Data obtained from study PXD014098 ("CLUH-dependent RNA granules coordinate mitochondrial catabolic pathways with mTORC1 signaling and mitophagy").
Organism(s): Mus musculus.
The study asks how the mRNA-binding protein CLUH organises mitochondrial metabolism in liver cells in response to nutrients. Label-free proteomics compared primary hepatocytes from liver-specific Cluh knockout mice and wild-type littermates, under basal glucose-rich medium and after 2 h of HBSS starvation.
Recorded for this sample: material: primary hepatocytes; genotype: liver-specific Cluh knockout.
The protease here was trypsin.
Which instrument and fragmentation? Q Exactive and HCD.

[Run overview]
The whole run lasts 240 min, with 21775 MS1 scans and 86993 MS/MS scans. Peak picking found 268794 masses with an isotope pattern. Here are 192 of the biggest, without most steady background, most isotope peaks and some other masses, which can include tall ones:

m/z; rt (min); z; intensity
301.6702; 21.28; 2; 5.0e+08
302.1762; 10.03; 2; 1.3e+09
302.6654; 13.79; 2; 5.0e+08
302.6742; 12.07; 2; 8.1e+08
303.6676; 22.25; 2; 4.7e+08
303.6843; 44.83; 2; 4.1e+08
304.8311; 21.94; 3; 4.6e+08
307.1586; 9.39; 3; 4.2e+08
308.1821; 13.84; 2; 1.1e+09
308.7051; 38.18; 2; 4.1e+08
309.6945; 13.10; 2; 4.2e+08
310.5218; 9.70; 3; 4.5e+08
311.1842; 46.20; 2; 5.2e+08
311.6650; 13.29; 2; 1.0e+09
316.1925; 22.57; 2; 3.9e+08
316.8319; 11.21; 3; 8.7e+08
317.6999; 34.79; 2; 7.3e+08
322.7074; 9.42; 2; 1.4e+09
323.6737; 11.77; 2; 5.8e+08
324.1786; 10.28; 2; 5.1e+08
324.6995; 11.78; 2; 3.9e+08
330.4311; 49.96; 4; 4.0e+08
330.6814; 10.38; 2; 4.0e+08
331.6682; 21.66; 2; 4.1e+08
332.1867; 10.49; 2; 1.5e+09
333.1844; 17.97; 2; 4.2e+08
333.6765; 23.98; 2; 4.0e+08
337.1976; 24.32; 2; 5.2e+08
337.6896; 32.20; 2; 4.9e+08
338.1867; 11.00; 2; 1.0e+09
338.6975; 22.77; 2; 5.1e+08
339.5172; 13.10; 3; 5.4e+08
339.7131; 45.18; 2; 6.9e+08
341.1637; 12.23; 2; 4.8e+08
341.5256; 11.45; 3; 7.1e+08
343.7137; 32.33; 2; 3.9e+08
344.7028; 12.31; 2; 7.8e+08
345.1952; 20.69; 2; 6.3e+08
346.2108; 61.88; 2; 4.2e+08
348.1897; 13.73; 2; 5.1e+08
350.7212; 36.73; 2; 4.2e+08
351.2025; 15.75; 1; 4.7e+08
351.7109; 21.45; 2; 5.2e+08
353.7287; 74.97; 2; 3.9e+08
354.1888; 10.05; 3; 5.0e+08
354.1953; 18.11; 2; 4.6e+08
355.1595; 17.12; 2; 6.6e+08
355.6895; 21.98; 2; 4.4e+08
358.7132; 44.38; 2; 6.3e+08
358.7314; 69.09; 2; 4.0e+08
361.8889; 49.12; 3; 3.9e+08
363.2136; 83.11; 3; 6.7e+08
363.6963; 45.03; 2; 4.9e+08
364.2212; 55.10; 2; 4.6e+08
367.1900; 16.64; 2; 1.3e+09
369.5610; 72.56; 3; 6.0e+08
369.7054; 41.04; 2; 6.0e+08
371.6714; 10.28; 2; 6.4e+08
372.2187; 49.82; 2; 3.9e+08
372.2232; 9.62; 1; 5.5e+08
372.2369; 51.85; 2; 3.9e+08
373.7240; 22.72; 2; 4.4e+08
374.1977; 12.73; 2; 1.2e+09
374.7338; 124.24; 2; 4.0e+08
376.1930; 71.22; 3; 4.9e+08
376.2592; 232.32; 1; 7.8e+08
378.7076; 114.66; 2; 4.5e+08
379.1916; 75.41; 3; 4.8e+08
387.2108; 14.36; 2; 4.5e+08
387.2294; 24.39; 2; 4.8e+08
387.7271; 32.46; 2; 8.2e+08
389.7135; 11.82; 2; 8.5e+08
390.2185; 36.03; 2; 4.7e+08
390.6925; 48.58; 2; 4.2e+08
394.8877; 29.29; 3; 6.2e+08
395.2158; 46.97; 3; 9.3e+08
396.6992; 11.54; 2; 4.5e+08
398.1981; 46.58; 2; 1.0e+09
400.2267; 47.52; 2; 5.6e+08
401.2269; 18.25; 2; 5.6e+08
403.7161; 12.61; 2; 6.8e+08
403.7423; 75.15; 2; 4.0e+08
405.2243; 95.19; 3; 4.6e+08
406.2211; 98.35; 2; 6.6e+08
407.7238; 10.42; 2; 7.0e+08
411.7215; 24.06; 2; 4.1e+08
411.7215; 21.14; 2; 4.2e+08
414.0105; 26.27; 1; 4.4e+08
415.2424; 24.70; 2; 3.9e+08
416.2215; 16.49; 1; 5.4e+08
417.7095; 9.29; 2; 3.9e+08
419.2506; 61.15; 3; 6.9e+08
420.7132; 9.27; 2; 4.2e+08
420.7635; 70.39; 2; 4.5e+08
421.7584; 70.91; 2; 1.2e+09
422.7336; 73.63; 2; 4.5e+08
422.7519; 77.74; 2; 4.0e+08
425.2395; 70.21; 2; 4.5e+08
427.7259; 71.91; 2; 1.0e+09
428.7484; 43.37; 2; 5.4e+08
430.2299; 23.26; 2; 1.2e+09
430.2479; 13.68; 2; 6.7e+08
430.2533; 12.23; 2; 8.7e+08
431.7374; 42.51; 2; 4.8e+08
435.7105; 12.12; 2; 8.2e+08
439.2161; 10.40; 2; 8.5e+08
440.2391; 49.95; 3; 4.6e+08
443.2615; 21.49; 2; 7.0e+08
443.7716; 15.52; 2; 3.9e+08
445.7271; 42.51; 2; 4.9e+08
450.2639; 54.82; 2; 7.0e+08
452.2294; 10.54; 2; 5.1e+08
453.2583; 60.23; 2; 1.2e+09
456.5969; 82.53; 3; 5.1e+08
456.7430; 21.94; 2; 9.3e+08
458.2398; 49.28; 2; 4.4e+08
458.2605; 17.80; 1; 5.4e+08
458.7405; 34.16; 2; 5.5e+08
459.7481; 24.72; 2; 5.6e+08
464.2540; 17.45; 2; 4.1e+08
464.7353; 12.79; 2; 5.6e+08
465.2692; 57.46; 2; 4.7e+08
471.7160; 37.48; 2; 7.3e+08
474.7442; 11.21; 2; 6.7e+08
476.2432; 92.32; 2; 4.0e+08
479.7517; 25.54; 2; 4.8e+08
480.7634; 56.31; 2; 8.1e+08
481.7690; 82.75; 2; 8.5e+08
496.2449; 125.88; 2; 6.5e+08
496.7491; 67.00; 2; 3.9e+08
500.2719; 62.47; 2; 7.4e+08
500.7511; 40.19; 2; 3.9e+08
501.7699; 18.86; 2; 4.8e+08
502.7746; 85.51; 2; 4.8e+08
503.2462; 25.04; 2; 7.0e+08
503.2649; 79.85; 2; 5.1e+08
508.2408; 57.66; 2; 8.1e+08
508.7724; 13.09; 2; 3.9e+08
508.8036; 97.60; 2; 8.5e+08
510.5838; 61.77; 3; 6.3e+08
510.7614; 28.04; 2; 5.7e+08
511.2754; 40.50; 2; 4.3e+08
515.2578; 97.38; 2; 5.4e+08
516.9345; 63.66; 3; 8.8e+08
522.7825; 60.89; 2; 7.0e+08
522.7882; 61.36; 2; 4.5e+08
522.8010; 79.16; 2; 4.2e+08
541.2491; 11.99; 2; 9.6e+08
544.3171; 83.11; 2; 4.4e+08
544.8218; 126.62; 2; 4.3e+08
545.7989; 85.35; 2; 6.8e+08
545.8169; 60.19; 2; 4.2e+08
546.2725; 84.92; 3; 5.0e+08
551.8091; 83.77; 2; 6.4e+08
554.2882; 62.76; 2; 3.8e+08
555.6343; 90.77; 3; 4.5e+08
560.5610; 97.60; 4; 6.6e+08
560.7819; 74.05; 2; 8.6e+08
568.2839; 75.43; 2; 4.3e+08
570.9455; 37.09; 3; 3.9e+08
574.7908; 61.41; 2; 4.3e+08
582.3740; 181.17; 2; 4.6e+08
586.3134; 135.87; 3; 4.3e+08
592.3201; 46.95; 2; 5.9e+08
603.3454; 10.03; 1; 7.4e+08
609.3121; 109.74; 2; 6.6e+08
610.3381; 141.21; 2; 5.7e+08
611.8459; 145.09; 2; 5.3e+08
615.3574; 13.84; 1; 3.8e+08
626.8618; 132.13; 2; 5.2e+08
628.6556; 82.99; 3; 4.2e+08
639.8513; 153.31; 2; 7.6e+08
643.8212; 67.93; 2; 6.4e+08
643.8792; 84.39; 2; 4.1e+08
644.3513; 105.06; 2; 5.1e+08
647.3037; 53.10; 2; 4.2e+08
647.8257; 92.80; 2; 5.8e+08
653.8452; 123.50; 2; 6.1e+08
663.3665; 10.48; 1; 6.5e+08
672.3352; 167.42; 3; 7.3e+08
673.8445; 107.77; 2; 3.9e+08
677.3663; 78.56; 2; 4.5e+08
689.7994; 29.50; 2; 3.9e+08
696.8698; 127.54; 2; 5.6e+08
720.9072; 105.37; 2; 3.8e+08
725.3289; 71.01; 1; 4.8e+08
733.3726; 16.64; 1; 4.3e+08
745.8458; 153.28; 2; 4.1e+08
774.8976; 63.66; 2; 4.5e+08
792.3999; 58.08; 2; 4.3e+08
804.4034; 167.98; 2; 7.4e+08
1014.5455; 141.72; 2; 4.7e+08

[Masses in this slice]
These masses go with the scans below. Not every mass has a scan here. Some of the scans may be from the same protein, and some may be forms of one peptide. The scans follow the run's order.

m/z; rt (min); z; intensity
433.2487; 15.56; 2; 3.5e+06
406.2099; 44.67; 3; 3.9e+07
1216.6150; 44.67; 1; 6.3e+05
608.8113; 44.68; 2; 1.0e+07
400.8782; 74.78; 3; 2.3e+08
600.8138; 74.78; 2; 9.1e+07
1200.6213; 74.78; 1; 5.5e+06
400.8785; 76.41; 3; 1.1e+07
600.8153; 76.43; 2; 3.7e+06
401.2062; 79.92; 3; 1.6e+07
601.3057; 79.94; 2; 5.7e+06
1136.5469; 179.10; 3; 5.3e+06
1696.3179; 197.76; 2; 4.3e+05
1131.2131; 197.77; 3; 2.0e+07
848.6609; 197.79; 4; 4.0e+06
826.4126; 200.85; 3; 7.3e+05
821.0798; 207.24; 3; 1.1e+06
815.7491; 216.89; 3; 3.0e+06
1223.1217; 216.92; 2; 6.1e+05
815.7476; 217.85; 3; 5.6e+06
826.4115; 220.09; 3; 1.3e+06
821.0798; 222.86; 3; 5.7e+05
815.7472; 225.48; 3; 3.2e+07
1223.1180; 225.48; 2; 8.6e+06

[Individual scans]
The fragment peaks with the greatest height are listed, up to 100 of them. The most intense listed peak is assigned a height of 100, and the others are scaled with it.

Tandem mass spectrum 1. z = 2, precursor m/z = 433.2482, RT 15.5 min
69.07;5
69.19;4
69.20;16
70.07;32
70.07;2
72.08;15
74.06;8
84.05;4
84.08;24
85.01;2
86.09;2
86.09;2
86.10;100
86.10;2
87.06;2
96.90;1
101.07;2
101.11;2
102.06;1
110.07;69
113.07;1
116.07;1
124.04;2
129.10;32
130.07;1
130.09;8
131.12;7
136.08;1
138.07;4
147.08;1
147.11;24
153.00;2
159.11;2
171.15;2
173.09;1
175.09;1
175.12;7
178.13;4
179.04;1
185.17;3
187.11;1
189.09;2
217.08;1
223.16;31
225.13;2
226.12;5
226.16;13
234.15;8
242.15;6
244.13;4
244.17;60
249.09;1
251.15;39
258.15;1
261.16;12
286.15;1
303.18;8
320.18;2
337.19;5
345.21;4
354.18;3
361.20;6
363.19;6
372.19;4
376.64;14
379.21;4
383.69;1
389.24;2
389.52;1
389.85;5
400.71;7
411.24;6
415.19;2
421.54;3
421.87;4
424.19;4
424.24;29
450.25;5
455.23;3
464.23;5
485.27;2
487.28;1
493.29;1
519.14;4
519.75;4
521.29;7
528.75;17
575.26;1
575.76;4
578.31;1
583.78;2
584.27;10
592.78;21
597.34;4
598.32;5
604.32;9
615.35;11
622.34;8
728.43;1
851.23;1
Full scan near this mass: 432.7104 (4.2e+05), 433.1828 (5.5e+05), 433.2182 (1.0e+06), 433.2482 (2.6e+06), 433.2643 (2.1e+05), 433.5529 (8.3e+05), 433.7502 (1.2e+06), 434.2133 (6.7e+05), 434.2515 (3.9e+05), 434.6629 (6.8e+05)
Top candidate: HLQAATPK [0.99]
Protein: Ornithine transcarbamylase, mitochondrial (Otc, P11725)
Identified fragments: 70.07 is P immonium | 74.06 is T immonium | 84.05 is Q-NH3 immonium | 84.08 is K-NH3 immonium | 86.10 is L/I immonium | 101.07 is Q immonium | 101.11 is K immonium | 110.07 is H immonium | 129.10 is y1-H2O | 130.09 is y1-NH3 | 147.11 is y1 | 173.09 is internal AT | 223.16 is a2 | 226.12 is internal AAT-H2O | 226.16 is y2-H2O | 242.15 is internal LQ | 244.13 is internal AAT | 244.17 is y2 | 251.15 is b2 | 345.21 is y3 | 361.20 is b3-H2O | 372.19 is internal QAAT | 379.21 is b3 | 424.24 is parent-H2O++ | 450.25 is b4 | 493.29 is a5 | 521.29 is b5 | 597.34 is y6-H2O | 598.32 is y6-NH3 | 604.32 is b6-H2O | 615.35 is y6 | 622.34 is b6 | 728.43 is y7

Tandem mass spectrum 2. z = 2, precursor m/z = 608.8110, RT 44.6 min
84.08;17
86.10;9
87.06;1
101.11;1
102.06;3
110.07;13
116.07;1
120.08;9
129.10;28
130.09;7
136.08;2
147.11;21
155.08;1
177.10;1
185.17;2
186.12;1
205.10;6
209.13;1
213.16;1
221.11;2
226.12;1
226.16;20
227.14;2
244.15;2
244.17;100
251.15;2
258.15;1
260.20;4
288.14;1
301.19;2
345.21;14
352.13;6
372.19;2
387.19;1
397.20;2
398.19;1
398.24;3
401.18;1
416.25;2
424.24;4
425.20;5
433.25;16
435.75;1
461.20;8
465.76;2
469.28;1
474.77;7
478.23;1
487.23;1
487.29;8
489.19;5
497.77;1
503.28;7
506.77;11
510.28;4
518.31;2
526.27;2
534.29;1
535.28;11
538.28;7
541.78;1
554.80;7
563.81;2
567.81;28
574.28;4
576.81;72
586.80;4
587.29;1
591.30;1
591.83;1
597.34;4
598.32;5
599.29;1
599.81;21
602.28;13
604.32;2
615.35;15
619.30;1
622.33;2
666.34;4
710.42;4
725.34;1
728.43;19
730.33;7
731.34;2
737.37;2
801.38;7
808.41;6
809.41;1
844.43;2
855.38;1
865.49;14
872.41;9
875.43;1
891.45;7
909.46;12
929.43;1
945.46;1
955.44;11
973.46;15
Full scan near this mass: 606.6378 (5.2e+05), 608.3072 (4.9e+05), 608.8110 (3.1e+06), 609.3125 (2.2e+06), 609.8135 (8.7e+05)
Against scan 1, this peptide measures about 351.13 Da heavier. Recurring here: that scan's y1, y2, y3, y6 and y7. Moved by the same mass: that scan's b2 to 602.28 (b5 here), b3 to 730.33 (b6 here), b4 to 801.38 (b7 here), b5 to 872.41 (b8 here), b6 to 973.46 (b9 here).
Top candidate: FGM[+15.9949]HLQAATPK [0.99]
Protein: Ornithine transcarbamylase, mitochondrial (Otc, P11725)
Identified fragments: 84.08 is K-NH3 immonium | 86.10 is L/I immonium | 101.11 is K immonium | 110.07 is H immonium | 120.08 is F immonium | 129.10 is y1-H2O | 130.09 is y1-NH3 | 147.11 is y1 | 177.10 is a2 | 205.10 is b2 | 226.16 is y2-H2O | 227.14 is y2-NH3 | 244.15 is y5++ | 244.17 is y2 | 251.15 is internal HL | 288.14 is b3-CH4SO | 345.21 is y3 | 352.13 is b3 | 372.19 is internal QAAT | 398.24 is y4-H2O | 416.25 is y4 | 424.24 is y8-H2O++ | 425.20 is b4-CH4SO | 433.25 is y8++ | 461.20 is a4 | 469.28 is y5-H2O | 474.77 is y9-CH4SO++ | 478.23 is b9-H2O++ | 487.23 is b9++ | 487.29 is y5 | 489.19 is b4 | 497.77 is y9-H2O++ | 503.28 is y10-CH4SO++ | 506.77 is y9++ | 526.27 is y10-H2O++ | 535.28 is y10++ | 538.28 is b5-CH4SO | 574.28 is a5 | 576.81 is parent-CH4SO++ | 597.34 is y6-H2O | 598.32 is y6-NH3 | 599.81 is parent-H2O++ | 602.28 is b5 | 615.35 is y6 | 666.34 is b6-CH4SO | 710.42 is y7-H2O | 728.43 is y7 | 730.33 is b6 | 737.37 is b7-CH4SO | 801.38 is b7 | 808.41 is b8-CH4SO | 855.38 is b8-NH3 | 865.49 is y8 | 872.41 is b8 | 909.46 is b9-CH4SO | 955.44 is b9-H2O | 973.46 is b9

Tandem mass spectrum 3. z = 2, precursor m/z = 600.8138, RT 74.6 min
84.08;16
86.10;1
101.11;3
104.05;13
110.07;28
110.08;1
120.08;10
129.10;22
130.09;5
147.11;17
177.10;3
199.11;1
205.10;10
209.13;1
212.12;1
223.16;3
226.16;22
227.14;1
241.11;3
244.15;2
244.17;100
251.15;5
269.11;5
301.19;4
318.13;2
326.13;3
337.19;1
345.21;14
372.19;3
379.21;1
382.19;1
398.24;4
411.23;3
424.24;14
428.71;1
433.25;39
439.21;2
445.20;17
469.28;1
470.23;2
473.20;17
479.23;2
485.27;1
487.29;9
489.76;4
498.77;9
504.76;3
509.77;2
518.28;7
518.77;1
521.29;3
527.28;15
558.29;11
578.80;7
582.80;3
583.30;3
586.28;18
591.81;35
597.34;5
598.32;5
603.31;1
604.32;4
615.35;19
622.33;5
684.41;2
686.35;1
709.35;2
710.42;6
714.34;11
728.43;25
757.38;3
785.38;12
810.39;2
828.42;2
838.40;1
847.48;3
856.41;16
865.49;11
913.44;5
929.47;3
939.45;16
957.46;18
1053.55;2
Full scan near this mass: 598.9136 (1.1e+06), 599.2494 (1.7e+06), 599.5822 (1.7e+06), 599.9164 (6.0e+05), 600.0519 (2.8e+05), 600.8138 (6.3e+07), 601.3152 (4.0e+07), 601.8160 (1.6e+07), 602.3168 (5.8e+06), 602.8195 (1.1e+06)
Against scan 2, the neutral mass is about 15.99 Da lighter. Shared peaks include scan 2's y2, y3, y5, y5++, y6, y7, y8 and y8++. Shifted by that mass: that scan's b4 to 473.20, b5 to 586.28, b6 to 714.34, b7 to 785.38, b8 to 856.41.
Top candidate: FGMHLQAATPK [0.99]
Protein: Ornithine transcarbamylase, mitochondrial (Otc, P11725)
Identified fragments: 84.08 is K-NH3 immonium | 86.10 is L/I immonium | 101.11 is K immonium | 104.05 is M immonium | 110.07 is H immonium | 120.08 is F immonium | 129.10 is y1-H2O | 130.09 is y1-NH3 | 147.11 is y1 | 177.10 is a2 | 199.11 is internal TP | 205.10 is b2 | 223.16 is internal HL-CO | 226.16 is y2-H2O | 227.14 is y2-NH3 | 241.11 is internal MH-CO | 244.15 is y5++ | 244.17 is y2 | 251.15 is internal HL | 269.11 is internal MH | 318.13 is b3-H2O | 326.13 is internal GMH | 345.21 is y3 | 372.19 is internal QAAT | 382.19 is internal MHL | 398.24 is y4-H2O | 424.24 is y8-H2O++ | 428.71 is b8++ | 433.25 is y8++ | 439.21 is internal GMHL | 445.20 is a4 | 469.28 is y5-H2O | 470.23 is b9-H2O++ | 473.20 is b4 | 479.23 is b9++ | 487.29 is y5 | 489.76 is y9-H2O++ | 498.77 is y9++ | 518.28 is y10-H2O++ | 518.77 is y10-NH3++ | 527.28 is y10++ | 558.29 is a5 | 586.28 is b5 | 591.81 is parent-H2O++ | 597.34 is y6-H2O | 598.32 is y6-NH3 | 615.35 is y6 | 686.35 is a6 | 710.42 is y7-H2O | 714.34 is b6 | 728.43 is y7 | 757.38 is a7 | 785.38 is b7 | 828.42 is a8 | 838.40 is b8-H2O | 847.48 is y8-H2O | 856.41 is b8 | 865.49 is y8 | 929.47 is a9 | 939.45 is b9-H2O | 957.46 is b9 | 1053.55 is y10

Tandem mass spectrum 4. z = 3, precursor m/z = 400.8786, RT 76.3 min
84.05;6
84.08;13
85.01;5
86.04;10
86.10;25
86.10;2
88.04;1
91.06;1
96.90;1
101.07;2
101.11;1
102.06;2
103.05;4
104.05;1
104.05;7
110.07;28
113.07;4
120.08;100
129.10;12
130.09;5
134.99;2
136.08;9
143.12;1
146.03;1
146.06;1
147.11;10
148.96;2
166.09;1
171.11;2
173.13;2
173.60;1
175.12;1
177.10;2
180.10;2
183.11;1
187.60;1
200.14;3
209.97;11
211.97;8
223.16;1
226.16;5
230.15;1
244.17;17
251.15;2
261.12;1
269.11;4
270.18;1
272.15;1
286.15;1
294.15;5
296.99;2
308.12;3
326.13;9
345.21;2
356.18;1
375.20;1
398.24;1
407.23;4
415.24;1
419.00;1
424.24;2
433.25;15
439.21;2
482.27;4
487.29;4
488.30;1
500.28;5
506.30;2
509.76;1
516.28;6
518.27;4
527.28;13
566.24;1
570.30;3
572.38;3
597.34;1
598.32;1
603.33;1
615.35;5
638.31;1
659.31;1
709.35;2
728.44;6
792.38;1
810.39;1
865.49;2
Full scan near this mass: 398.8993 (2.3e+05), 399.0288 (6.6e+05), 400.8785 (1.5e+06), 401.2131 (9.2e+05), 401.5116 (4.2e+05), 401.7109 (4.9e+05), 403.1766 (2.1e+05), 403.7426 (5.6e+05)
Same neutral mass as scan 3, at another charge, but 2 min later. Shared peaks include that scan's y2, y3, y5, y6, y7, y8, y8++ and y10++.
Top candidate: FGMHLQAATPK [0.99]
Protein: Ornithine transcarbamylase, mitochondrial (Otc, P11725)
Identified fragments: 84.05 is Q-NH3 immonium | 84.08 is K-NH3 immonium | 86.10 is L/I immonium | 101.07 is Q immonium | 101.11 is K immonium | 104.05 is M immonium | 110.07 is H immonium | 120.08 is F immonium | 129.10 is y1-H2O | 130.09 is y1-NH3 | 147.11 is y1 | 177.10 is a2 | 223.16 is internal HL-CO | 226.16 is y2-H2O | 244.17 is y2 | 251.15 is internal HL | 269.11 is internal MH | 326.13 is internal GMH | 345.21 is y3 | 398.24 is y4-H2O | 424.24 is y8-H2O++ | 433.25 is y8++ | 439.21 is internal GMHL | 487.29 is y5 | 518.27 is y10-H2O++ | 527.28 is y10++ | 597.34 is y6-H2O | 598.32 is y6-NH3 | 615.35 is y6 | 728.44 is y7 | 865.49 is y8

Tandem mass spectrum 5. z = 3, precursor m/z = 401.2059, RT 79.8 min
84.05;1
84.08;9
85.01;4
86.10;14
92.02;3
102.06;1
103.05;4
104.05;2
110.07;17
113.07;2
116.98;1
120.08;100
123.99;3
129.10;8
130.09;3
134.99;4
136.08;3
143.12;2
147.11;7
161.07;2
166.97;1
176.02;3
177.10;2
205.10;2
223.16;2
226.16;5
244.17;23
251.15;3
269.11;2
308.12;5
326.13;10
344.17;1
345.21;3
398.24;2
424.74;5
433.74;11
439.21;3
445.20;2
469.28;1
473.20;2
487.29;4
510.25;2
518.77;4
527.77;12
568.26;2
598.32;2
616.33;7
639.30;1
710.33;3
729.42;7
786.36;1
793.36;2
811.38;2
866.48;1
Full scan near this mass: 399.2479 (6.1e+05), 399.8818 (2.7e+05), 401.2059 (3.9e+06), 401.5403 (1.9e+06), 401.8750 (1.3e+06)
Against scan 4, this peptide measures about 0.98 Da heavier. The peaks in common include scan 4's y1, y2, y3 and y5. Moved by the same mass, divided by the ion's charge: scan 4's y6 to 616.33, y7 to 729.42, y8++ to 433.74, y10++ to 527.77.
Top candidate: FGMHLQ[+0.9840]AATPK [0.99]
Protein: Ornithine transcarbamylase, mitochondrial (Otc, P11725)
Identified fragments: 84.08 is K-NH3 immonium | 86.10 is L/I immonium | 104.05 is M immonium | 110.07 is H immonium | 120.08 is F immonium | 129.10 is y1-H2O | 130.09 is y1-NH3 | 147.11 is y1 | 177.10 is a2 | 205.10 is b2 | 223.16 is internal HL-CO | 226.16 is y2-H2O | 244.17 is y2 | 251.15 is internal HL | 269.11 is internal MH | 326.13 is internal GMH | 345.21 is y3 | 398.24 is y4-H2O | 424.74 is y8-H2O++ | 433.74 is y8++ | 439.21 is internal GMHL | 445.20 is a4 | 469.28 is y5-H2O | 473.20 is b4 | 487.29 is y5 | 518.77 is y10-H2O++ | 527.77 is y10++ | 598.32 is y6-H2O | 616.33 is y6 | 729.42 is y7 | 786.36 is b7

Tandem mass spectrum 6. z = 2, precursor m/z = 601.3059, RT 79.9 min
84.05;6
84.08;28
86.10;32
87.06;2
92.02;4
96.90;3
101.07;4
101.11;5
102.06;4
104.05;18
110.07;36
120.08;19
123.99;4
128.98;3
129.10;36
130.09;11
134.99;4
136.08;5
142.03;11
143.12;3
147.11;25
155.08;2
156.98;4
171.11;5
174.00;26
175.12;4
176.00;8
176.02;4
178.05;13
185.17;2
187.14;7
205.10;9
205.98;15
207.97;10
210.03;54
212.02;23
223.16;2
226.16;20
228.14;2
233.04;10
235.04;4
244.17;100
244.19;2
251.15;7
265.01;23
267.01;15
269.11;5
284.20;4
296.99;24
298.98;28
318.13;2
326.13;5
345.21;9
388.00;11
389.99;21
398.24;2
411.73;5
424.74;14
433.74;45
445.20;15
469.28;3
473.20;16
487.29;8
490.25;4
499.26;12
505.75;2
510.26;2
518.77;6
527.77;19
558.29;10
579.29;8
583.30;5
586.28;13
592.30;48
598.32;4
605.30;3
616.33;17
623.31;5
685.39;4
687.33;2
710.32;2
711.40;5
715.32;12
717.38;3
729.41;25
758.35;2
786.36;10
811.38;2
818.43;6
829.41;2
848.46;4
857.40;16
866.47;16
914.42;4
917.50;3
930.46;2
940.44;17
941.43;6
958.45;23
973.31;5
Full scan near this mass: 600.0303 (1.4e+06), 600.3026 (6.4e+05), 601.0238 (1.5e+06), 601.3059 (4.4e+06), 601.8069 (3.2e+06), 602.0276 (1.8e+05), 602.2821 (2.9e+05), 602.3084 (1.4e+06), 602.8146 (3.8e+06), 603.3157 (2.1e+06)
Same neutral mass as scan 5, in a different charge state and at about the same time. Recurring here: that scan's y1, y2, y3, y5, y6, y7, y8++ and y10++.
Top candidate: FGMHLQ[+0.9840]AATPK [0.99]
Protein: Ornithine transcarbamylase, mitochondrial (Otc, P11725)
Identified fragments: 84.08 is K-NH3 immonium | 86.10 is L/I immonium | 101.11 is K immonium | 104.05 is M immonium | 110.07 is H immonium | 120.08 is F immonium | 129.10 is y1-H2O | 130.09 is y1-NH3 | 147.11 is y1 | 205.10 is b2 | 223.16 is internal HL-CO | 226.16 is y2-H2O | 244.17 is y2 | 251.15 is internal HL | 269.11 is internal MH | 318.13 is b3-H2O | 326.13 is internal GMH | 345.21 is y3 | 398.24 is y4-H2O | 424.74 is y8-H2O++ | 433.74 is y8++ | 445.20 is a4 | 469.28 is y5-H2O | 473.20 is b4 | 487.29 is y5 | 490.25 is y9-H2O++ | 499.26 is y9++ | 518.77 is y10-H2O++ | 527.77 is y10++ | 558.29 is a5 | 586.28 is b5 | 592.30 is parent-H2O++ | 598.32 is y6-H2O | 616.33 is y6 | 711.40 is y7-H2O | 715.32 is b6 | 729.41 is y7 | 786.36 is b7 | 829.41 is a8 | 857.40 is b8 | 866.47 is y8 | 930.46 is a9 | 940.44 is b9-H2O | 958.45 is b9

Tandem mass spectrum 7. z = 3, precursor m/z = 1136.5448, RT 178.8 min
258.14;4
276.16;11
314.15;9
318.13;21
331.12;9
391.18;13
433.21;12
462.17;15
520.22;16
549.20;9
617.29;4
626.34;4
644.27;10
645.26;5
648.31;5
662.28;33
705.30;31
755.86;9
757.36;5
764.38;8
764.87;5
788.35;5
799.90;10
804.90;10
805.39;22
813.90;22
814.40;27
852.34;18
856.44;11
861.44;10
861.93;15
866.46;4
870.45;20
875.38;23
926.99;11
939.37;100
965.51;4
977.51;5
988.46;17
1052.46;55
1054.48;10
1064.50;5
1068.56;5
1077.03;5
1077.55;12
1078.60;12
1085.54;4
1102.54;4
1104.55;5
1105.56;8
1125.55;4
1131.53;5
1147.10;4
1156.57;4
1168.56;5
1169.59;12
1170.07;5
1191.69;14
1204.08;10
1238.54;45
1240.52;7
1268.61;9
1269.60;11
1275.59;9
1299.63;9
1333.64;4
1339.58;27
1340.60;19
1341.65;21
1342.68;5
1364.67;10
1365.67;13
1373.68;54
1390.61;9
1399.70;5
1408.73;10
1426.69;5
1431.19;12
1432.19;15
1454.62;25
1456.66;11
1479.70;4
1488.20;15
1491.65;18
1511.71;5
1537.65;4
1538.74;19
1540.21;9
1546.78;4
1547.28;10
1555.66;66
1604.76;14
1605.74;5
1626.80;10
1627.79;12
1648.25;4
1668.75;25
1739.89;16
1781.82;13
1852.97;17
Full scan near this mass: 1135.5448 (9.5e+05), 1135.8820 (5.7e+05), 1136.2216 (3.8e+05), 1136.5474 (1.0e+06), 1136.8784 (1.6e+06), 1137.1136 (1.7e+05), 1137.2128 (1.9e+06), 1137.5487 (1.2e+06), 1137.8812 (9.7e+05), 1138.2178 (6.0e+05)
Top candidate: LSMTNDPLEAARGGNVLITDTWISM[+15.9949]GQEDEK [0.99]
Protein: Ornithine transcarbamylase, mitochondrial (Otc, P11725)
Identified fragments: 258.14 is y2-H2O | 276.16 is y2 | 314.15 is b3-H2O | 318.13 is internal TDT | 331.12 is internal TND | 391.18 is y3 | 433.21 is b4 | 462.17 is internal MTND | 520.22 is y4 | 644.27 is b6-H2O | 645.26 is b6-NH3 | 662.28 is b6 | 705.30 is y6 | 755.86 is b15-NH3++ | 804.90 is b16-H2O++ | 805.39 is b16-NH3++ | 813.90 is b16++ | 814.40 is b16++ isotope | 852.34 is y7 | 861.44 is b17-H2O++ | 861.93 is b17-NH3++ | 870.45 is b17++ | 875.38 is y8-CH4SO | 926.99 is b18++ | 939.37 is y8 | 977.51 is b19++ | 988.46 is y9-CH4SO | 1052.46 is y9 | 1054.48 is b10-H2O | 1077.03 is b21-NH3++ | 1085.54 is b21++ | 1168.56 is y21++ | 1169.59 is b22-H2O++ | 1170.07 is b22-NH3++ | 1204.08 is y22++ | 1238.54 is y10 | 1268.61 is y23++ | 1275.59 is y11-CH4SO | 1299.63 is b12 | 1339.58 is y11 | 1364.67 is y25-H2O++ | 1373.68 is y25++ | 1390.61 is y12-CH4SO | 1431.19 is y26++ | 1454.62 is y12 | 1479.70 is y27-NH3++ | 1488.20 is y27++ | 1537.65 is y13-H2O | 1538.74 is y28++ | 1555.66 is y13 | 1626.80 is b16 | 1627.79 is b16 isotope | 1668.75 is y14 | 1739.89 is b17 | 1781.82 is y15 | 1852.97 is b18

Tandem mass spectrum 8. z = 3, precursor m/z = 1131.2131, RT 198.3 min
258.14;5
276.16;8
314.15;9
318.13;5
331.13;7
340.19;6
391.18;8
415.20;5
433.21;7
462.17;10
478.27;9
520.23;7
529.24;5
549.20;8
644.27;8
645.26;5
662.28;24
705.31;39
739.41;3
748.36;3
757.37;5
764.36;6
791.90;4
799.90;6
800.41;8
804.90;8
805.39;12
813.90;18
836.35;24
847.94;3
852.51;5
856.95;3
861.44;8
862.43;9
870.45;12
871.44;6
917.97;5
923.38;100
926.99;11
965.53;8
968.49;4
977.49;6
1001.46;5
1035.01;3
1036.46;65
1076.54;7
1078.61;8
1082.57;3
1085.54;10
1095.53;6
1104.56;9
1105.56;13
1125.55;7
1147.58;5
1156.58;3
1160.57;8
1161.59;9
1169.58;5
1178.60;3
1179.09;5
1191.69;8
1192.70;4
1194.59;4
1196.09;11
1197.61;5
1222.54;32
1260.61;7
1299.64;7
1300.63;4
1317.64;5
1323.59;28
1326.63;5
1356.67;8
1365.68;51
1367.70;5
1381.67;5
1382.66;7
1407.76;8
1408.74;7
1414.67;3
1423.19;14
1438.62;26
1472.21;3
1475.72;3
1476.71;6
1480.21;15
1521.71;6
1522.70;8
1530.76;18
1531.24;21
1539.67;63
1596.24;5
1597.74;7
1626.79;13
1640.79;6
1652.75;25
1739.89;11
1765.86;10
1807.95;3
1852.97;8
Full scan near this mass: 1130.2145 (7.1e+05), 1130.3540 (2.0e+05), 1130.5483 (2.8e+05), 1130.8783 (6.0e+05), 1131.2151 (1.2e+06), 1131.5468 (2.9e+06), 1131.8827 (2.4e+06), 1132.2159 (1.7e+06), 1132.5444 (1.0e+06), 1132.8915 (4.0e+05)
Compared with scan 7, the neutral mass is about 16.00 Da lighter. Shared peaks include that scan's b17++, b18, b18++, b21++, y2, y3, y4 and y6. Moved by the same mass: that scan's y7 to 836.35, y8 to 923.38, y9 to 1036.46, y10 to 1222.54, y11 to 1323.59.
Top candidate: LSMTNDPLEAARGGNVLITDTWISMGQEDEK [0.99]
Protein: Ornithine transcarbamylase, mitochondrial (Otc, P11725)
Identified fragments: 258.14 is y2-H2O | 276.16 is y2 | 314.15 is b3-H2O | 318.13 is internal TDT | 331.13 is internal TND | 340.19 is internal PLE | 391.18 is y3 | 415.20 is b4-H2O | 433.21 is b4 | 462.17 is internal MTND | 520.23 is y4 | 529.24 is b5-H2O | 644.27 is b6-H2O | 645.26 is b6-NH3 | 662.28 is b6 | 705.31 is y6 | 764.36 is b15++ | 804.90 is b16-H2O++ | 805.39 is b16-NH3++ | 813.90 is b16++ | 836.35 is y7 | 861.44 is b17-H2O++ | 870.45 is b17++ | 917.97 is b18-H2O++ | 923.38 is y8 | 926.99 is b18++ | 1001.46 is b9 | 1035.01 is b20++ | 1036.46 is y9 | 1076.54 is b21-H2O++ | 1085.54 is b21++ | 1160.57 is y21++ | 1169.58 is b22-H2O++ | 1178.60 is b22++ | 1196.09 is y22++ | 1222.54 is y10 | 1260.61 is y23++ | 1299.64 is b12 | 1323.59 is y11 | 1356.67 is b13 | 1365.68 is y25++ | 1414.67 is y26-NH3++ | 1423.19 is y26++ | 1438.62 is y12 | 1480.21 is y27++ | 1539.67 is y13 | 1596.24 is y29++ | 1626.79 is b16 | 1652.75 is y14 | 1739.89 is b17 | 1852.97 is b18

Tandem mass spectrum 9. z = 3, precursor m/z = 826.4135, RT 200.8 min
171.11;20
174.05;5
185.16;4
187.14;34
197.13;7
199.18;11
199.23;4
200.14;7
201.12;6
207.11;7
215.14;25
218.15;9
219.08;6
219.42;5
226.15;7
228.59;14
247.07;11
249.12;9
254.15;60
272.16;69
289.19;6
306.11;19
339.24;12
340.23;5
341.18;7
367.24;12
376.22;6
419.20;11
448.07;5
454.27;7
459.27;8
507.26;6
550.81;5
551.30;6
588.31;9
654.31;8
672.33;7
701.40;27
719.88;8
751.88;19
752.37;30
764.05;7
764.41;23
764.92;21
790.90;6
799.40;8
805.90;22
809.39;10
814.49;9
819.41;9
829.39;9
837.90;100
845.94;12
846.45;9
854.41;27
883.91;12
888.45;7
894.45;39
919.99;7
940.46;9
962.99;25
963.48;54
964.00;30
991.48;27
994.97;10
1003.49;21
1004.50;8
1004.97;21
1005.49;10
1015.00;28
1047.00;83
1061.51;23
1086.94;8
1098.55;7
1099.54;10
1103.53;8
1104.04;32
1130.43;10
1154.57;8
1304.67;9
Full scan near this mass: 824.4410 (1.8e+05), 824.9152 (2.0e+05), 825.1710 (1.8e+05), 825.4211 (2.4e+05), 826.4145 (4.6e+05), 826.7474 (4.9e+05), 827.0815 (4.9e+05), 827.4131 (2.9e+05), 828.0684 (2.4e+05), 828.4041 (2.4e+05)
Top candidate: GLTLSW[+31.9898]IGDGNNILHSIM[+15.9949]MSAAK [0.85]
Protein: Ornithine transcarbamylase, mitochondrial (Otc, P11725)
Identified fragments: 171.11 is b2 | 187.14 is internal LT-CO | 197.13 is internal LT-H2O | 200.14 is y2-H2O | 201.12 is y2-NH3 | 215.14 is internal LT | 218.15 is y2 | 219.08 is internal MS | 254.15 is b3-H2O | 272.16 is b3 | 289.19 is y3 | 306.11 is internal SW[+31.9898] | 367.24 is b4-H2O | 376.22 is y4 | 419.20 is y8-NH3++ | 454.27 is b5-H2O | 507.26 is y5 | 672.33 is b6-H2O | 719.88 is y14-CH4SO++ | 751.88 is y14++ | 752.37 is y14++ isotope | 805.90 is y16-CH4SO++ | 809.39 is y15++ | 829.39 is y16-NH3++ | 837.90 is y16++ | 854.41 is y8 | 894.45 is y17++ | 991.48 is y9 | 994.97 is y18-NH3++ | 1003.49 is y18++ | 1015.00 is y19-CH4SO++ | 1047.00 is y19++ | 1103.53 is y20++

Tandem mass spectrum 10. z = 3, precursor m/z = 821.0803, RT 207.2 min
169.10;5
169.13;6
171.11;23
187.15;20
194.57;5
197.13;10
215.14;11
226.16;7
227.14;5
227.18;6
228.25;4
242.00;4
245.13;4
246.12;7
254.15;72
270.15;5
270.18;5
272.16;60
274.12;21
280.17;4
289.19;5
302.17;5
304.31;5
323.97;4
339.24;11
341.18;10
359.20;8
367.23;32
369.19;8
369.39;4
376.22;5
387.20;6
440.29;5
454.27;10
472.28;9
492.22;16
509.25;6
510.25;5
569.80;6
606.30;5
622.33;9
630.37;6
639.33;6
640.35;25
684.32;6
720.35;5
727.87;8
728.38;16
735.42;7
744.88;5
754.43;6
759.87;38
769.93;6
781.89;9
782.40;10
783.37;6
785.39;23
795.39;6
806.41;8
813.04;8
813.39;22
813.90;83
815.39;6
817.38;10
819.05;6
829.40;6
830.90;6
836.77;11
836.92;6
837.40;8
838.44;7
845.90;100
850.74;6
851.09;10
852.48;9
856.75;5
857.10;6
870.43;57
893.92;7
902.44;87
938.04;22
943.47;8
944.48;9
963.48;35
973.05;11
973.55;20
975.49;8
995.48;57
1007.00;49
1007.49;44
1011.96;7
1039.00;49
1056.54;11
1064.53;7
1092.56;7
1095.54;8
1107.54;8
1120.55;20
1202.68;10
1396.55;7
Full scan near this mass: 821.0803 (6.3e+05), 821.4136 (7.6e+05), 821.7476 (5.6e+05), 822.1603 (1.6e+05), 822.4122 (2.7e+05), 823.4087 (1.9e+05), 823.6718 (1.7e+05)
Relative to scan 9, this peptide measures about 16.00 Da lighter. Shared peaks include that scan's b2, b3, y3 and y4. Shifted by that mass, divided by the ion's charge: scan 9's y18++ to 995.48, y19++ to 1039.00, y20++ to 1095.54.
Top candidate: GLTLSWIGDGNNILHSIM[+15.9949]M[+15.9949]SAAK [0.99]
Protein: Ornithine transcarbamylase, mitochondrial (Otc, P11725)
Identified fragments: 171.11 is b2 | 187.15 is internal LT-CO | 197.13 is internal LT-H2O | 215.14 is internal LT | 227.18 is internal IL | 246.12 is internal SW-CO | 254.15 is b3-H2O | 272.16 is b3 | 274.12 is internal SW | 289.19 is y3 | 302.17 is internal TLS | 359.20 is y4-NH3 | 367.23 is b4-H2O | 369.19 is internal LSW-H2O | 376.22 is y4 | 387.20 is internal LSW | 454.27 is b5-H2O | 472.28 is b5 | 640.35 is b6-H2O | 759.87 is y14++ | 783.37 is y7 | 785.39 is y15-CH4SO++ | 806.41 is y8-CH4SO | 813.90 is y16-CH4SO++ | 815.39 is parent-NH3+++ | 817.38 is y15++ | 837.40 is y16-NH3++ | 845.90 is y16++ | 893.92 is y17-NH3++ | 902.44 is y17++ | 943.47 is y9-CH4SO | 944.48 is y9-CH4SO isotope | 963.48 is y18-CH4SO++ | 995.48 is y18++ | 1007.00 is y19-CH4SO++ | 1039.00 is y19++ | 1095.54 is y20++ | 1120.55 is y10

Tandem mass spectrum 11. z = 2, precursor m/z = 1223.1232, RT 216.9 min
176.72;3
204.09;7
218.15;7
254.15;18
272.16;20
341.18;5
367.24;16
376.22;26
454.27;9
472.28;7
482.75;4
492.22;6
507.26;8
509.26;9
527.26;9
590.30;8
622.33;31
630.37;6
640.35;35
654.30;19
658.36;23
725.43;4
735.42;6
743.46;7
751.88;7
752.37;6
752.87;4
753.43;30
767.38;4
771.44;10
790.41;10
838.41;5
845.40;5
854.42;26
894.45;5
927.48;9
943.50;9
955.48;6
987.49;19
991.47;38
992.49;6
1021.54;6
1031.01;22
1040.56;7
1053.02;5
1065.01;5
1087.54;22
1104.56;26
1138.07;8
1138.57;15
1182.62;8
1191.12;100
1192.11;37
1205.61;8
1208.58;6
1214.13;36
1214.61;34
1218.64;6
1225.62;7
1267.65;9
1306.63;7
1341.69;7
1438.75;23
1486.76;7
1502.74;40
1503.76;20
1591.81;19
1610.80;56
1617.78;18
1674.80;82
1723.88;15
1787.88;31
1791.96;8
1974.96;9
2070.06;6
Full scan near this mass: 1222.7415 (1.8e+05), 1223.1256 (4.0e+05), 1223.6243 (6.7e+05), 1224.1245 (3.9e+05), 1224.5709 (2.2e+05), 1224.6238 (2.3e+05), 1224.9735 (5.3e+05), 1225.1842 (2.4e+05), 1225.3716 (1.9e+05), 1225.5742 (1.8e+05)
Relative to scan 10, this peptide measures about 15.99 Da lighter. Shared peaks include scan 10's b3, b5 and y4. Shifted by that mass, divided by the ion's charge: scan 10's y7 to 767.38, y10 to 1104.56, y14++ to 751.88, y17++ to 894.45, y18++ to 987.49.
Top candidate: GLTLSWIGDGNNILHSIM[+15.9949]MSAAK [0.95]
Protein: Ornithine transcarbamylase, mitochondrial (Otc, P11725)
Identified fragments: 218.15 is y2 | 254.15 is b3-H2O | 272.16 is b3 | 367.24 is b4-H2O | 376.22 is y4 | 454.27 is b5-H2O | 472.28 is b5 | 507.26 is y5 | 590.30 is y6-CH4SO | 630.37 is a6 | 640.35 is b6-H2O | 654.30 is y6 | 658.36 is b6 | 751.88 is y14++ | 753.43 is b7-H2O | 767.38 is y7 | 771.44 is b7 | 790.41 is y8-CH4SO | 854.42 is y8 | 894.45 is y17++ | 927.48 is y9-CH4SO | 943.50 is b9 | 955.48 is y18-CH4SO++ | 987.49 is y18++ | 991.47 is y9 | 1031.01 is y19++ | 1040.56 is y10-CH4SO | 1087.54 is y20++ | 1104.56 is y10 | 1138.07 is y21++ | 1138.57 is y21++ isotope | 1191.12 is parent-CH4SO++ | 1214.13 is parent-H2O++ | 1214.61 is parent-NH3++ | 1341.69 is b13 | 1438.75 is y14-CH4SO | 1502.74 is y14 | 1591.81 is b15 | 1610.80 is y16-CH4SO | 1617.78 is y15 | 1674.80 is y16 | 1723.88 is y17-CH4SO | 1787.88 is y17 | 1791.96 is b17

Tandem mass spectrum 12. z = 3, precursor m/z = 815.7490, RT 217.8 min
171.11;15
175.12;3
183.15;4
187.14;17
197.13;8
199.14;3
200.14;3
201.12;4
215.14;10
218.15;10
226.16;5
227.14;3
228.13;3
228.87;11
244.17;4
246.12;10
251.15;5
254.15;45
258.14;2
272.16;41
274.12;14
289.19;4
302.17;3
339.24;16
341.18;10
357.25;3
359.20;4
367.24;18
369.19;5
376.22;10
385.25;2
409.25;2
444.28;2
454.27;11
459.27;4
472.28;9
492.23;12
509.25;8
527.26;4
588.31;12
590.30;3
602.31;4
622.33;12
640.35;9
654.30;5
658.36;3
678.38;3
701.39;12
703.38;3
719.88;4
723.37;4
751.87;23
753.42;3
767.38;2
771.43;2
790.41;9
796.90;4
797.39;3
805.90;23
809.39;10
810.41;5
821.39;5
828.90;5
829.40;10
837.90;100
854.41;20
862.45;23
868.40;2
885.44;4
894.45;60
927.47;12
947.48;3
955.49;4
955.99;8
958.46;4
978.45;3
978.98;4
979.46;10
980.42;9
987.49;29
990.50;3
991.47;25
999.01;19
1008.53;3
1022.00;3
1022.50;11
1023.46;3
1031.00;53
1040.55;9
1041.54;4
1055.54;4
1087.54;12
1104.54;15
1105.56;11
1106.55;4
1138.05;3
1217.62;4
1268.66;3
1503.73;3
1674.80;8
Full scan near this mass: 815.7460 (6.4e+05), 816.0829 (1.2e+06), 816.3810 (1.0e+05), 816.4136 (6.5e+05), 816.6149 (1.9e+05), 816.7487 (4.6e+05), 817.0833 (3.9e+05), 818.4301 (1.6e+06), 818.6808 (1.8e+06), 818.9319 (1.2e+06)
Same neutral mass as scan 11, in a different charge state. Recurring here: scan 11's y10, y14++, y16, y17++, y18++, y19++, y20++ and y21++.
Top candidate: GLTLSWIGDGNNILHSIM[+15.9949]MSAAK [0.55]; alternatively GLTLSWIGDGNNILHSIMM[+15.9949]SAAK [0.40]
The doubt is over which residue is modified.
Protein: Ornithine transcarbamylase, mitochondrial (Otc, P11725)
Identified fragments for the first candidate: 171.11 is b2 | 187.14 is internal LT-CO | 197.13 is internal LT-H2O | 200.14 is y2-H2O | 201.12 is y2-NH3 | 215.14 is internal LT | 218.15 is y2 | 228.13 is internal NI | 244.17 is a3 | 246.12 is internal SW-CO | 251.15 is internal LH | 254.15 is b3-H2O | 272.16 is b3 | 274.12 is internal SW | 289.19 is y3 | 302.17 is internal TLS | 357.25 is a4 | 359.20 is y4-NH3 | 367.24 is b4-H2O | 376.22 is y4 | 385.25 is b4 | 444.28 is a5 | 454.27 is b5-H2O | 472.28 is b5 | 640.35 is b6-H2O | 654.30 is y6 | 658.36 is b6 | 703.38 is y7-CH4SO | 719.88 is y14-CH4SO++ | 723.37 is y13++ | 751.87 is y14++ | 753.42 is b7-H2O | 767.38 is y7 | 771.43 is b7 | 790.41 is y8-CH4SO | 805.90 is y16-CH4SO++ | 809.39 is y15++ | 828.90 is y16-H2O++ | 829.40 is y16-NH3++ | 837.90 is y16++ | 854.41 is y8 | 862.45 is y17-CH4SO++ | 885.44 is y17-H2O++ | 894.45 is y17++ | 927.47 is y9-CH4SO | 955.49 is y18-CH4SO++ | 955.99 is y18-CH4SO++ isotope | 978.98 is y18-NH3++ | 987.49 is y18++ | 991.47 is y9 | 1022.00 is y19-H2O++ | 1022.50 is y19-NH3++ | 1031.00 is y19++ | 1040.55 is y10-CH4SO | 1087.54 is y20++ | 1104.54 is y10 | 1138.05 is y21++ | 1674.80 is y16

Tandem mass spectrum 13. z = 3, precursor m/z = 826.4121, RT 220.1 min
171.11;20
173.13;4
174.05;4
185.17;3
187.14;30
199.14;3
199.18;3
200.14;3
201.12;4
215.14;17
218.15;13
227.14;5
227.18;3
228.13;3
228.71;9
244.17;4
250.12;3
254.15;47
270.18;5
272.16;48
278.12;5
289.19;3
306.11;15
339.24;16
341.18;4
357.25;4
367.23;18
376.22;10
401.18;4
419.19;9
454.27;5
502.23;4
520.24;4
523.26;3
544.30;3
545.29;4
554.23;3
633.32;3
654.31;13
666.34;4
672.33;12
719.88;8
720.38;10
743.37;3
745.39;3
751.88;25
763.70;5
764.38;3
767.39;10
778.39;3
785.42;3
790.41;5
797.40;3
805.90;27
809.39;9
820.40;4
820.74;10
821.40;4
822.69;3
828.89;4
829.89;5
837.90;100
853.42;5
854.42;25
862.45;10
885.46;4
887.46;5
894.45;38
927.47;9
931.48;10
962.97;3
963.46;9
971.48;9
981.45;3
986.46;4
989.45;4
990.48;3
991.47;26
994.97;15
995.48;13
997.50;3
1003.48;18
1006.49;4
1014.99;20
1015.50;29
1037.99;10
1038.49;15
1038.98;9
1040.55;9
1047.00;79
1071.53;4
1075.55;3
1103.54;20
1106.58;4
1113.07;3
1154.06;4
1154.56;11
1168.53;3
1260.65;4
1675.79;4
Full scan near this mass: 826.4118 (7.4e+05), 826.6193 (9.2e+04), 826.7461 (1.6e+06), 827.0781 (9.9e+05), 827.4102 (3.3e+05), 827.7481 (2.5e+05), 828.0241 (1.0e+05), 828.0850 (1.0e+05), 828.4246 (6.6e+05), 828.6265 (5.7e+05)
Same precursor as scan 9, but 19 min later. A modification may sit on another residue here, which would move the fragments between the two sites. Recurring here: scan 9's y9, y14++, y15++, y16++, y17++, y18++, y19++ and y20++.
Top candidate: GLTLSW[+31.9898]IGDGNNILHSIMM[+15.9949]SAAK [0.85]; alternatively GLTLSW[+31.9898]IGDGNNILHSIM[+15.9949]MSAAK [0.05]
The doubt is over which residue is modified.
Protein: Ornithine transcarbamylase, mitochondrial (Otc, P11725)
Identified fragments for the first candidate: 171.11 is b2 | 187.14 is internal LT-CO | 199.18 is internal IL-CO | 200.14 is y2-H2O | 201.12 is y2-NH3 | 215.14 is internal LT | 218.15 is y2 | 227.18 is internal IL | 228.13 is internal NI | 244.17 is a3 | 254.15 is b3-H2O | 272.16 is b3 | 278.12 is internal SW[+31.9898]-CO | 289.19 is y3 | 306.11 is internal SW[+31.9898] | 367.23 is b4-H2O | 376.22 is y4 | 419.19 is y8-NH3++ | 454.27 is b5-H2O | 520.24 is internal TLSW[+31.9898] | 523.26 is y5 | 666.34 is y12++ | 672.33 is b6-H2O | 719.88 is y14-CH4SO++ | 743.37 is y14-NH3++ | 751.88 is y14++ | 767.39 is y7 | 785.42 is b7-H2O | 790.41 is y8-CH4SO | 805.90 is y16-CH4SO++ | 809.39 is y15++ | 820.74 is parent-NH3+++ | 828.89 is y16-H2O++ | 837.90 is y16++ | 854.42 is y8 | 862.45 is y17-CH4SO++ | 894.45 is y17++ | 927.47 is y9-CH4SO | 971.48 is y18-CH4SO++ | 991.47 is y9 | 994.97 is y18-NH3++ | 1003.48 is y18++ | 1037.99 is y19-H2O++ | 1038.49 is y19-NH3++ | 1047.00 is y19++ | 1103.54 is y20++ | 1154.06 is y21++

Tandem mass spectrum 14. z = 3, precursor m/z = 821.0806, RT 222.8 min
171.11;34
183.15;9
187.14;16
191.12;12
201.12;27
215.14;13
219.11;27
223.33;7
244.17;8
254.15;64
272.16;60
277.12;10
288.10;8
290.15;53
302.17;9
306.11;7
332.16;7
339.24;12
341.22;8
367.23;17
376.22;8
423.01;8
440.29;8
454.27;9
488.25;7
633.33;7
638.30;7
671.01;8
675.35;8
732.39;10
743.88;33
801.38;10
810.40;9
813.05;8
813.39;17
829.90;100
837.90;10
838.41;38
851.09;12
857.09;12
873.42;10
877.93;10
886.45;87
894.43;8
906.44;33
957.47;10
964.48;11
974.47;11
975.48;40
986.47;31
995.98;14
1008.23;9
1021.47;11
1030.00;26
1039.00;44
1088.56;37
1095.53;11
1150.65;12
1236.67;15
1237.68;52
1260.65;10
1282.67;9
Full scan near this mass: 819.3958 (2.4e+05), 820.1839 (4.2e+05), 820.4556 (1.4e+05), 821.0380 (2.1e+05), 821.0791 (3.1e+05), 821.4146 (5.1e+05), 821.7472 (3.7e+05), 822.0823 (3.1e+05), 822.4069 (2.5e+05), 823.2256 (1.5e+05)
Relative to scan 13, the neutral mass is about 15.99 Da lighter. Shared peaks include that scan's b2, b3 and y4. Shifted by that mass, divided by the ion's charge: that scan's y8 to 838.41, y14++ to 743.88, y15++ to 801.38, y16++ to 829.90, y17++ to 886.45.
Top candidate: GLTLSW[+31.9898]IGDGNNILHSIMMSAAK [0.90]
Protein: Ornithine transcarbamylase, mitochondrial (Otc, P11725)
Identified fragments: 171.11 is b2 | 187.14 is internal LT-CO | 201.12 is y2-NH3 | 215.14 is internal LT | 244.17 is a3 | 254.15 is b3-H2O | 272.16 is b3 | 288.10 is internal SW[+31.9898]-H2O | 302.17 is internal TLS | 306.11 is internal SW[+31.9898] | 332.16 is internal W[+31.9898]I | 341.22 is internal NIL | 367.23 is b4-H2O | 376.22 is y4 | 454.27 is b5-H2O | 488.25 is y9++ | 638.30 is y6 | 743.88 is y14++ | 801.38 is y15++ | 829.90 is y16++ | 838.41 is y8 | 877.93 is y17-NH3++ | 886.45 is y17++ | 957.47 is b9-H2O | 975.48 is b9 | 986.47 is y18-H2O++ | 1030.00 is y19-H2O++ | 1039.00 is y19++ | 1088.56 is y10 | 1095.53 is y20++

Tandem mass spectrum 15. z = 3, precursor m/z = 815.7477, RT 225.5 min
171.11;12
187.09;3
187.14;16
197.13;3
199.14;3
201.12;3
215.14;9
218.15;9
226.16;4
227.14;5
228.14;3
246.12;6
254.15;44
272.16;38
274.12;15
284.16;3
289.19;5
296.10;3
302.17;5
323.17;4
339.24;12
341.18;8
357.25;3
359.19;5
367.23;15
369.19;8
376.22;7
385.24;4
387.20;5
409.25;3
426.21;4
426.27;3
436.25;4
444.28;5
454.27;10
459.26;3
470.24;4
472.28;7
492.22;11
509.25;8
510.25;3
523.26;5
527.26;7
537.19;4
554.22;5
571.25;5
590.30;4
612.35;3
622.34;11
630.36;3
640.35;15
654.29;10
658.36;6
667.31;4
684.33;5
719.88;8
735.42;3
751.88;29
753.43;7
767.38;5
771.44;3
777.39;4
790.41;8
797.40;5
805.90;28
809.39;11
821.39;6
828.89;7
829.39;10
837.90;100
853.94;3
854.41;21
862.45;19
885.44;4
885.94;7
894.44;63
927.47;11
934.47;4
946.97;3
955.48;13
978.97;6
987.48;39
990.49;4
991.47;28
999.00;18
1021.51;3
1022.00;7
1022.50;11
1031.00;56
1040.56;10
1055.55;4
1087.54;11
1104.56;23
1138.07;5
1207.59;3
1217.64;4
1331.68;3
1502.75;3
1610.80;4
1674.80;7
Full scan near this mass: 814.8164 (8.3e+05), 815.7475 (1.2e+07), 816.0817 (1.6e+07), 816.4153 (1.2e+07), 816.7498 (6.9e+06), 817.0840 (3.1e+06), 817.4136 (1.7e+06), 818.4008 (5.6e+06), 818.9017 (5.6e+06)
Same neutral mass as scan 11, in a different charge state, but 9 min later. A modification may sit on another residue here, which would move the fragments between the two sites. Recurring here: scan 11's y14, y14++, y16, y17++, y18++, y19++, y20++ and y21++.
Top candidate: GLTLSWIGDGNNILHSIMM[+15.9949]SAAK [0.95]
Protein: Ornithine transcarbamylase, mitochondrial (Otc, P11725)
Identified fragments: 171.11 is b2 | 187.14 is internal LT-CO | 197.13 is internal LT-H2O | 201.12 is y2-NH3 | 215.14 is internal LT | 218.15 is y2 | 228.14 is internal NI | 246.12 is internal SW-CO | 254.15 is b3-H2O | 272.16 is b3 | 274.12 is internal SW | 284.16 is internal TLS-H2O | 289.19 is y3 | 302.17 is internal TLS | 357.25 is a4 | 359.19 is y4-NH3 | 367.23 is b4-H2O | 369.19 is internal LSW-H2O | 376.22 is y4 | 385.24 is b4 | 387.20 is internal LSW | 444.28 is a5 | 454.27 is b5-H2O | 459.26 is y5-CH4SO | 472.28 is b5 | 523.26 is y5 | 590.30 is y6-CH4SO | 630.36 is a6 | 640.35 is b6-H2O | 654.29 is y6 | 658.36 is b6 | 719.88 is y14-CH4SO++ | 751.88 is y14++ | 753.43 is b7-H2O | 767.38 is y7 | 771.44 is b7 | 777.39 is y15-CH4SO++ | 790.41 is y8-CH4SO | 805.90 is y16-CH4SO++ | 809.39 is y15++ | 828.89 is y16-H2O++ | 829.39 is y16-NH3++ | 837.90 is y16++ | 854.41 is y8 | 862.45 is y17-CH4SO++ | 885.44 is y17-H2O++ | 885.94 is y17-NH3++ | 894.44 is y17++ | 927.47 is y9-CH4SO | 955.48 is y18-CH4SO++ | 978.97 is y18-NH3++ | 987.48 is y18++ | 991.47 is y9 | 999.00 is y19-CH4SO++ | 1022.00 is y19-H2O++ | 1022.50 is y19-NH3++ | 1031.00 is y19++ | 1040.56 is y10-CH4SO | 1055.55 is y20-CH4SO++ | 1087.54 is y20++ | 1104.56 is y10 | 1138.07 is y21++ | 1217.64 is y11 | 1331.68 is y12 | 1502.75 is y14 | 1610.80 is y16-CH4SO | 1674.80 is y16

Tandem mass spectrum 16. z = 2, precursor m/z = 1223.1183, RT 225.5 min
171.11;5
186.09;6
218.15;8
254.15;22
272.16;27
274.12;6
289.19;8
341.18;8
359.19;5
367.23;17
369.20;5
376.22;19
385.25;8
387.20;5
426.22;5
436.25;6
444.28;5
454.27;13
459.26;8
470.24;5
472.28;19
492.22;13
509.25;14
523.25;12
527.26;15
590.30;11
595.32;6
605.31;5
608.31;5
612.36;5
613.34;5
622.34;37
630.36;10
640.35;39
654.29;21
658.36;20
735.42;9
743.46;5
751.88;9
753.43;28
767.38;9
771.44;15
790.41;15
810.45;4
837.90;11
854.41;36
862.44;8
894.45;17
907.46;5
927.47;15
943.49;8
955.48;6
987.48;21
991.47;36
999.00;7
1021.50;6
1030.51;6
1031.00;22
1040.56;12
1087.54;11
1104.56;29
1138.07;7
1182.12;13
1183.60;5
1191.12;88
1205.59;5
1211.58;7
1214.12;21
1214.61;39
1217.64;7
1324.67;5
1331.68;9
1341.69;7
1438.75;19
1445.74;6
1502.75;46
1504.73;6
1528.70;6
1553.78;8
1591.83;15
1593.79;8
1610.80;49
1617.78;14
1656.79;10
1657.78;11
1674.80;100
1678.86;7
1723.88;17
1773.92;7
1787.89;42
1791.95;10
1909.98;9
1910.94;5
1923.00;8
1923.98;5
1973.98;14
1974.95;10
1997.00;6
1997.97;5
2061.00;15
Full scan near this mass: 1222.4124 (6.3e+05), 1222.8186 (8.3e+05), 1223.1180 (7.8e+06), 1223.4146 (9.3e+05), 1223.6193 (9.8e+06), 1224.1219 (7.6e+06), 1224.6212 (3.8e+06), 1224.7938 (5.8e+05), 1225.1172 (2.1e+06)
The same neutral mass as scan 15, at another charge and at about the same time. Recurring here: that scan's y14++, y16, y16++, y17++, y18++, y19++, y20++ and y21++.
Top candidate: GLTLSWIGDGNNILHSIMM[+15.9949]SAAK [0.95]
Protein: Ornithine transcarbamylase, mitochondrial (Otc, P11725)
Identified fragments: 171.11 is b2 | 218.15 is y2 | 254.15 is b3-H2O | 272.16 is b3 | 274.12 is internal SW | 289.19 is y3 | 359.19 is y4-NH3 | 367.23 is b4-H2O | 369.20 is internal LSW-H2O | 376.22 is y4 | 385.25 is b4 | 387.20 is internal LSW | 444.28 is a5 | 454.27 is b5-H2O | 459.26 is y5-CH4SO | 472.28 is b5 | 523.25 is y5 | 590.30 is y6-CH4SO | 630.36 is a6 | 640.35 is b6-H2O | 654.29 is y6 | 658.36 is b6 | 751.88 is y14++ | 753.43 is b7-H2O | 767.38 is y7 | 771.44 is b7 | 790.41 is y8-CH4SO | 810.45 is b8-H2O | 837.90 is y16++ | 854.41 is y8 | 862.44 is y17-CH4SO++ | 894.45 is y17++ | 927.47 is y9-CH4SO | 943.49 is b9 | 955.48 is y18-CH4SO++ | 987.48 is y18++ | 991.47 is y9 | 999.00 is y19-CH4SO++ | 1031.00 is y19++ | 1040.56 is y10-CH4SO | 1087.54 is y20++ | 1104.56 is y10 | 1138.07 is y21++ | 1191.12 is parent-CH4SO++ | 1211.58 is b12-NH3 | 1214.12 is parent-H2O++ | 1214.61 is parent-NH3++ | 1217.64 is y11 | 1324.67 is b13-NH3 | 1331.68 is y12 | 1341.69 is b13 | 1438.75 is y14-CH4SO | 1445.74 is y13 | 1502.75 is y14 | 1553.78 is y15-CH4SO | 1591.83 is b15 | 1610.80 is y16-CH4SO | 1617.78 is y15 | 1656.79 is y16-H2O | 1657.78 is y16-NH3 | 1674.80 is y16 | 1678.86 is b16 | 1723.88 is y17-CH4SO | 1773.92 is b17-H2O | 1787.89 is y17 | 1791.95 is b17 | 1909.98 is y18-CH4SO | 1923.00 is b18 | 1973.98 is y18 | 1997.00 is y19-CH4SO | 2061.00 is y19

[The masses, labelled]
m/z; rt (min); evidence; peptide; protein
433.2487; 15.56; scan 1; HLQAATPK; Otc
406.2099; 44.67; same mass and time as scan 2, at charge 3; FGM[+15.9949]HLQAATPK; Otc
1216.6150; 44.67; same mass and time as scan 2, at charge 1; FGM[+15.9949]HLQAATPK; Otc
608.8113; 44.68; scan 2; FGM[+15.9949]HLQAATPK; Otc
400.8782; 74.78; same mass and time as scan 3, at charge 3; FGMHLQAATPK; Otc
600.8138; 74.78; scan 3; FGMHLQAATPK; Otc
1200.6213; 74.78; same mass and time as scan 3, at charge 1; FGMHLQAATPK; Otc
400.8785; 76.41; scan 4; FGMHLQAATPK; Otc
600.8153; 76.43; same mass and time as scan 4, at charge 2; FGMHLQAATPK; Otc
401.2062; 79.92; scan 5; FGMHLQ[+0.9840]AATPK; Otc
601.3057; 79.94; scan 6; FGMHLQ[+0.9840]AATPK; Otc
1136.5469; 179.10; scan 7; LSMTNDPLEAARGGNVLITDTWISM[+15.9949]GQEDEK; Otc
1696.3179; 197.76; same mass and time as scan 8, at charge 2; LSMTNDPLEAARGGNVLITDTWISMGQEDEK; Otc
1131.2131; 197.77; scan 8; LSMTNDPLEAARGGNVLITDTWISMGQEDEK; Otc
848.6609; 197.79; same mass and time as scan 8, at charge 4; LSMTNDPLEAARGGNVLITDTWISMGQEDEK; Otc
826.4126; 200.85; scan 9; GLTLSW[+31.9898]IGDGNNILHSIM[+15.9949]MSAAK; Otc
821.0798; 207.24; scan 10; GLTLSWIGDGNNILHSIM[+15.9949]M[+15.9949]SAAK; Otc
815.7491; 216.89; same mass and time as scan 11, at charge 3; GLTLSWIGDGNNILHSIM[+15.9949]MSAAK; Otc
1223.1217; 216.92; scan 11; GLTLSWIGDGNNILHSIM[+15.9949]MSAAK; Otc
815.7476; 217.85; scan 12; GLTLSWIGDGNNILHSIM[+15.9949]MSAAK (site uncertain); Otc
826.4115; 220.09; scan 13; GLTLSW[+31.9898]IGDGNNILHSIMM[+15.9949]SAAK (site uncertain); Otc
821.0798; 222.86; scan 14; GLTLSW[+31.9898]IGDGNNILHSIMMSAAK; Otc
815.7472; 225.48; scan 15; GLTLSWIGDGNNILHSIMM[+15.9949]SAAK; Otc
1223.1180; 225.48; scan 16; GLTLSWIGDGNNILHSIMM[+15.9949]SAAK; Otc

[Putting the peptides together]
- Scans 1, 2, 3, 4, 5, 6, 7, 8, 9, 10, 11, 12, 13, 14, 15 and 16: 4 peptides of Ornithine transcarbamylase, mitochondrial (Otc, P11725). These scans cover residues 188-221 and 244-274 of its 354 residues.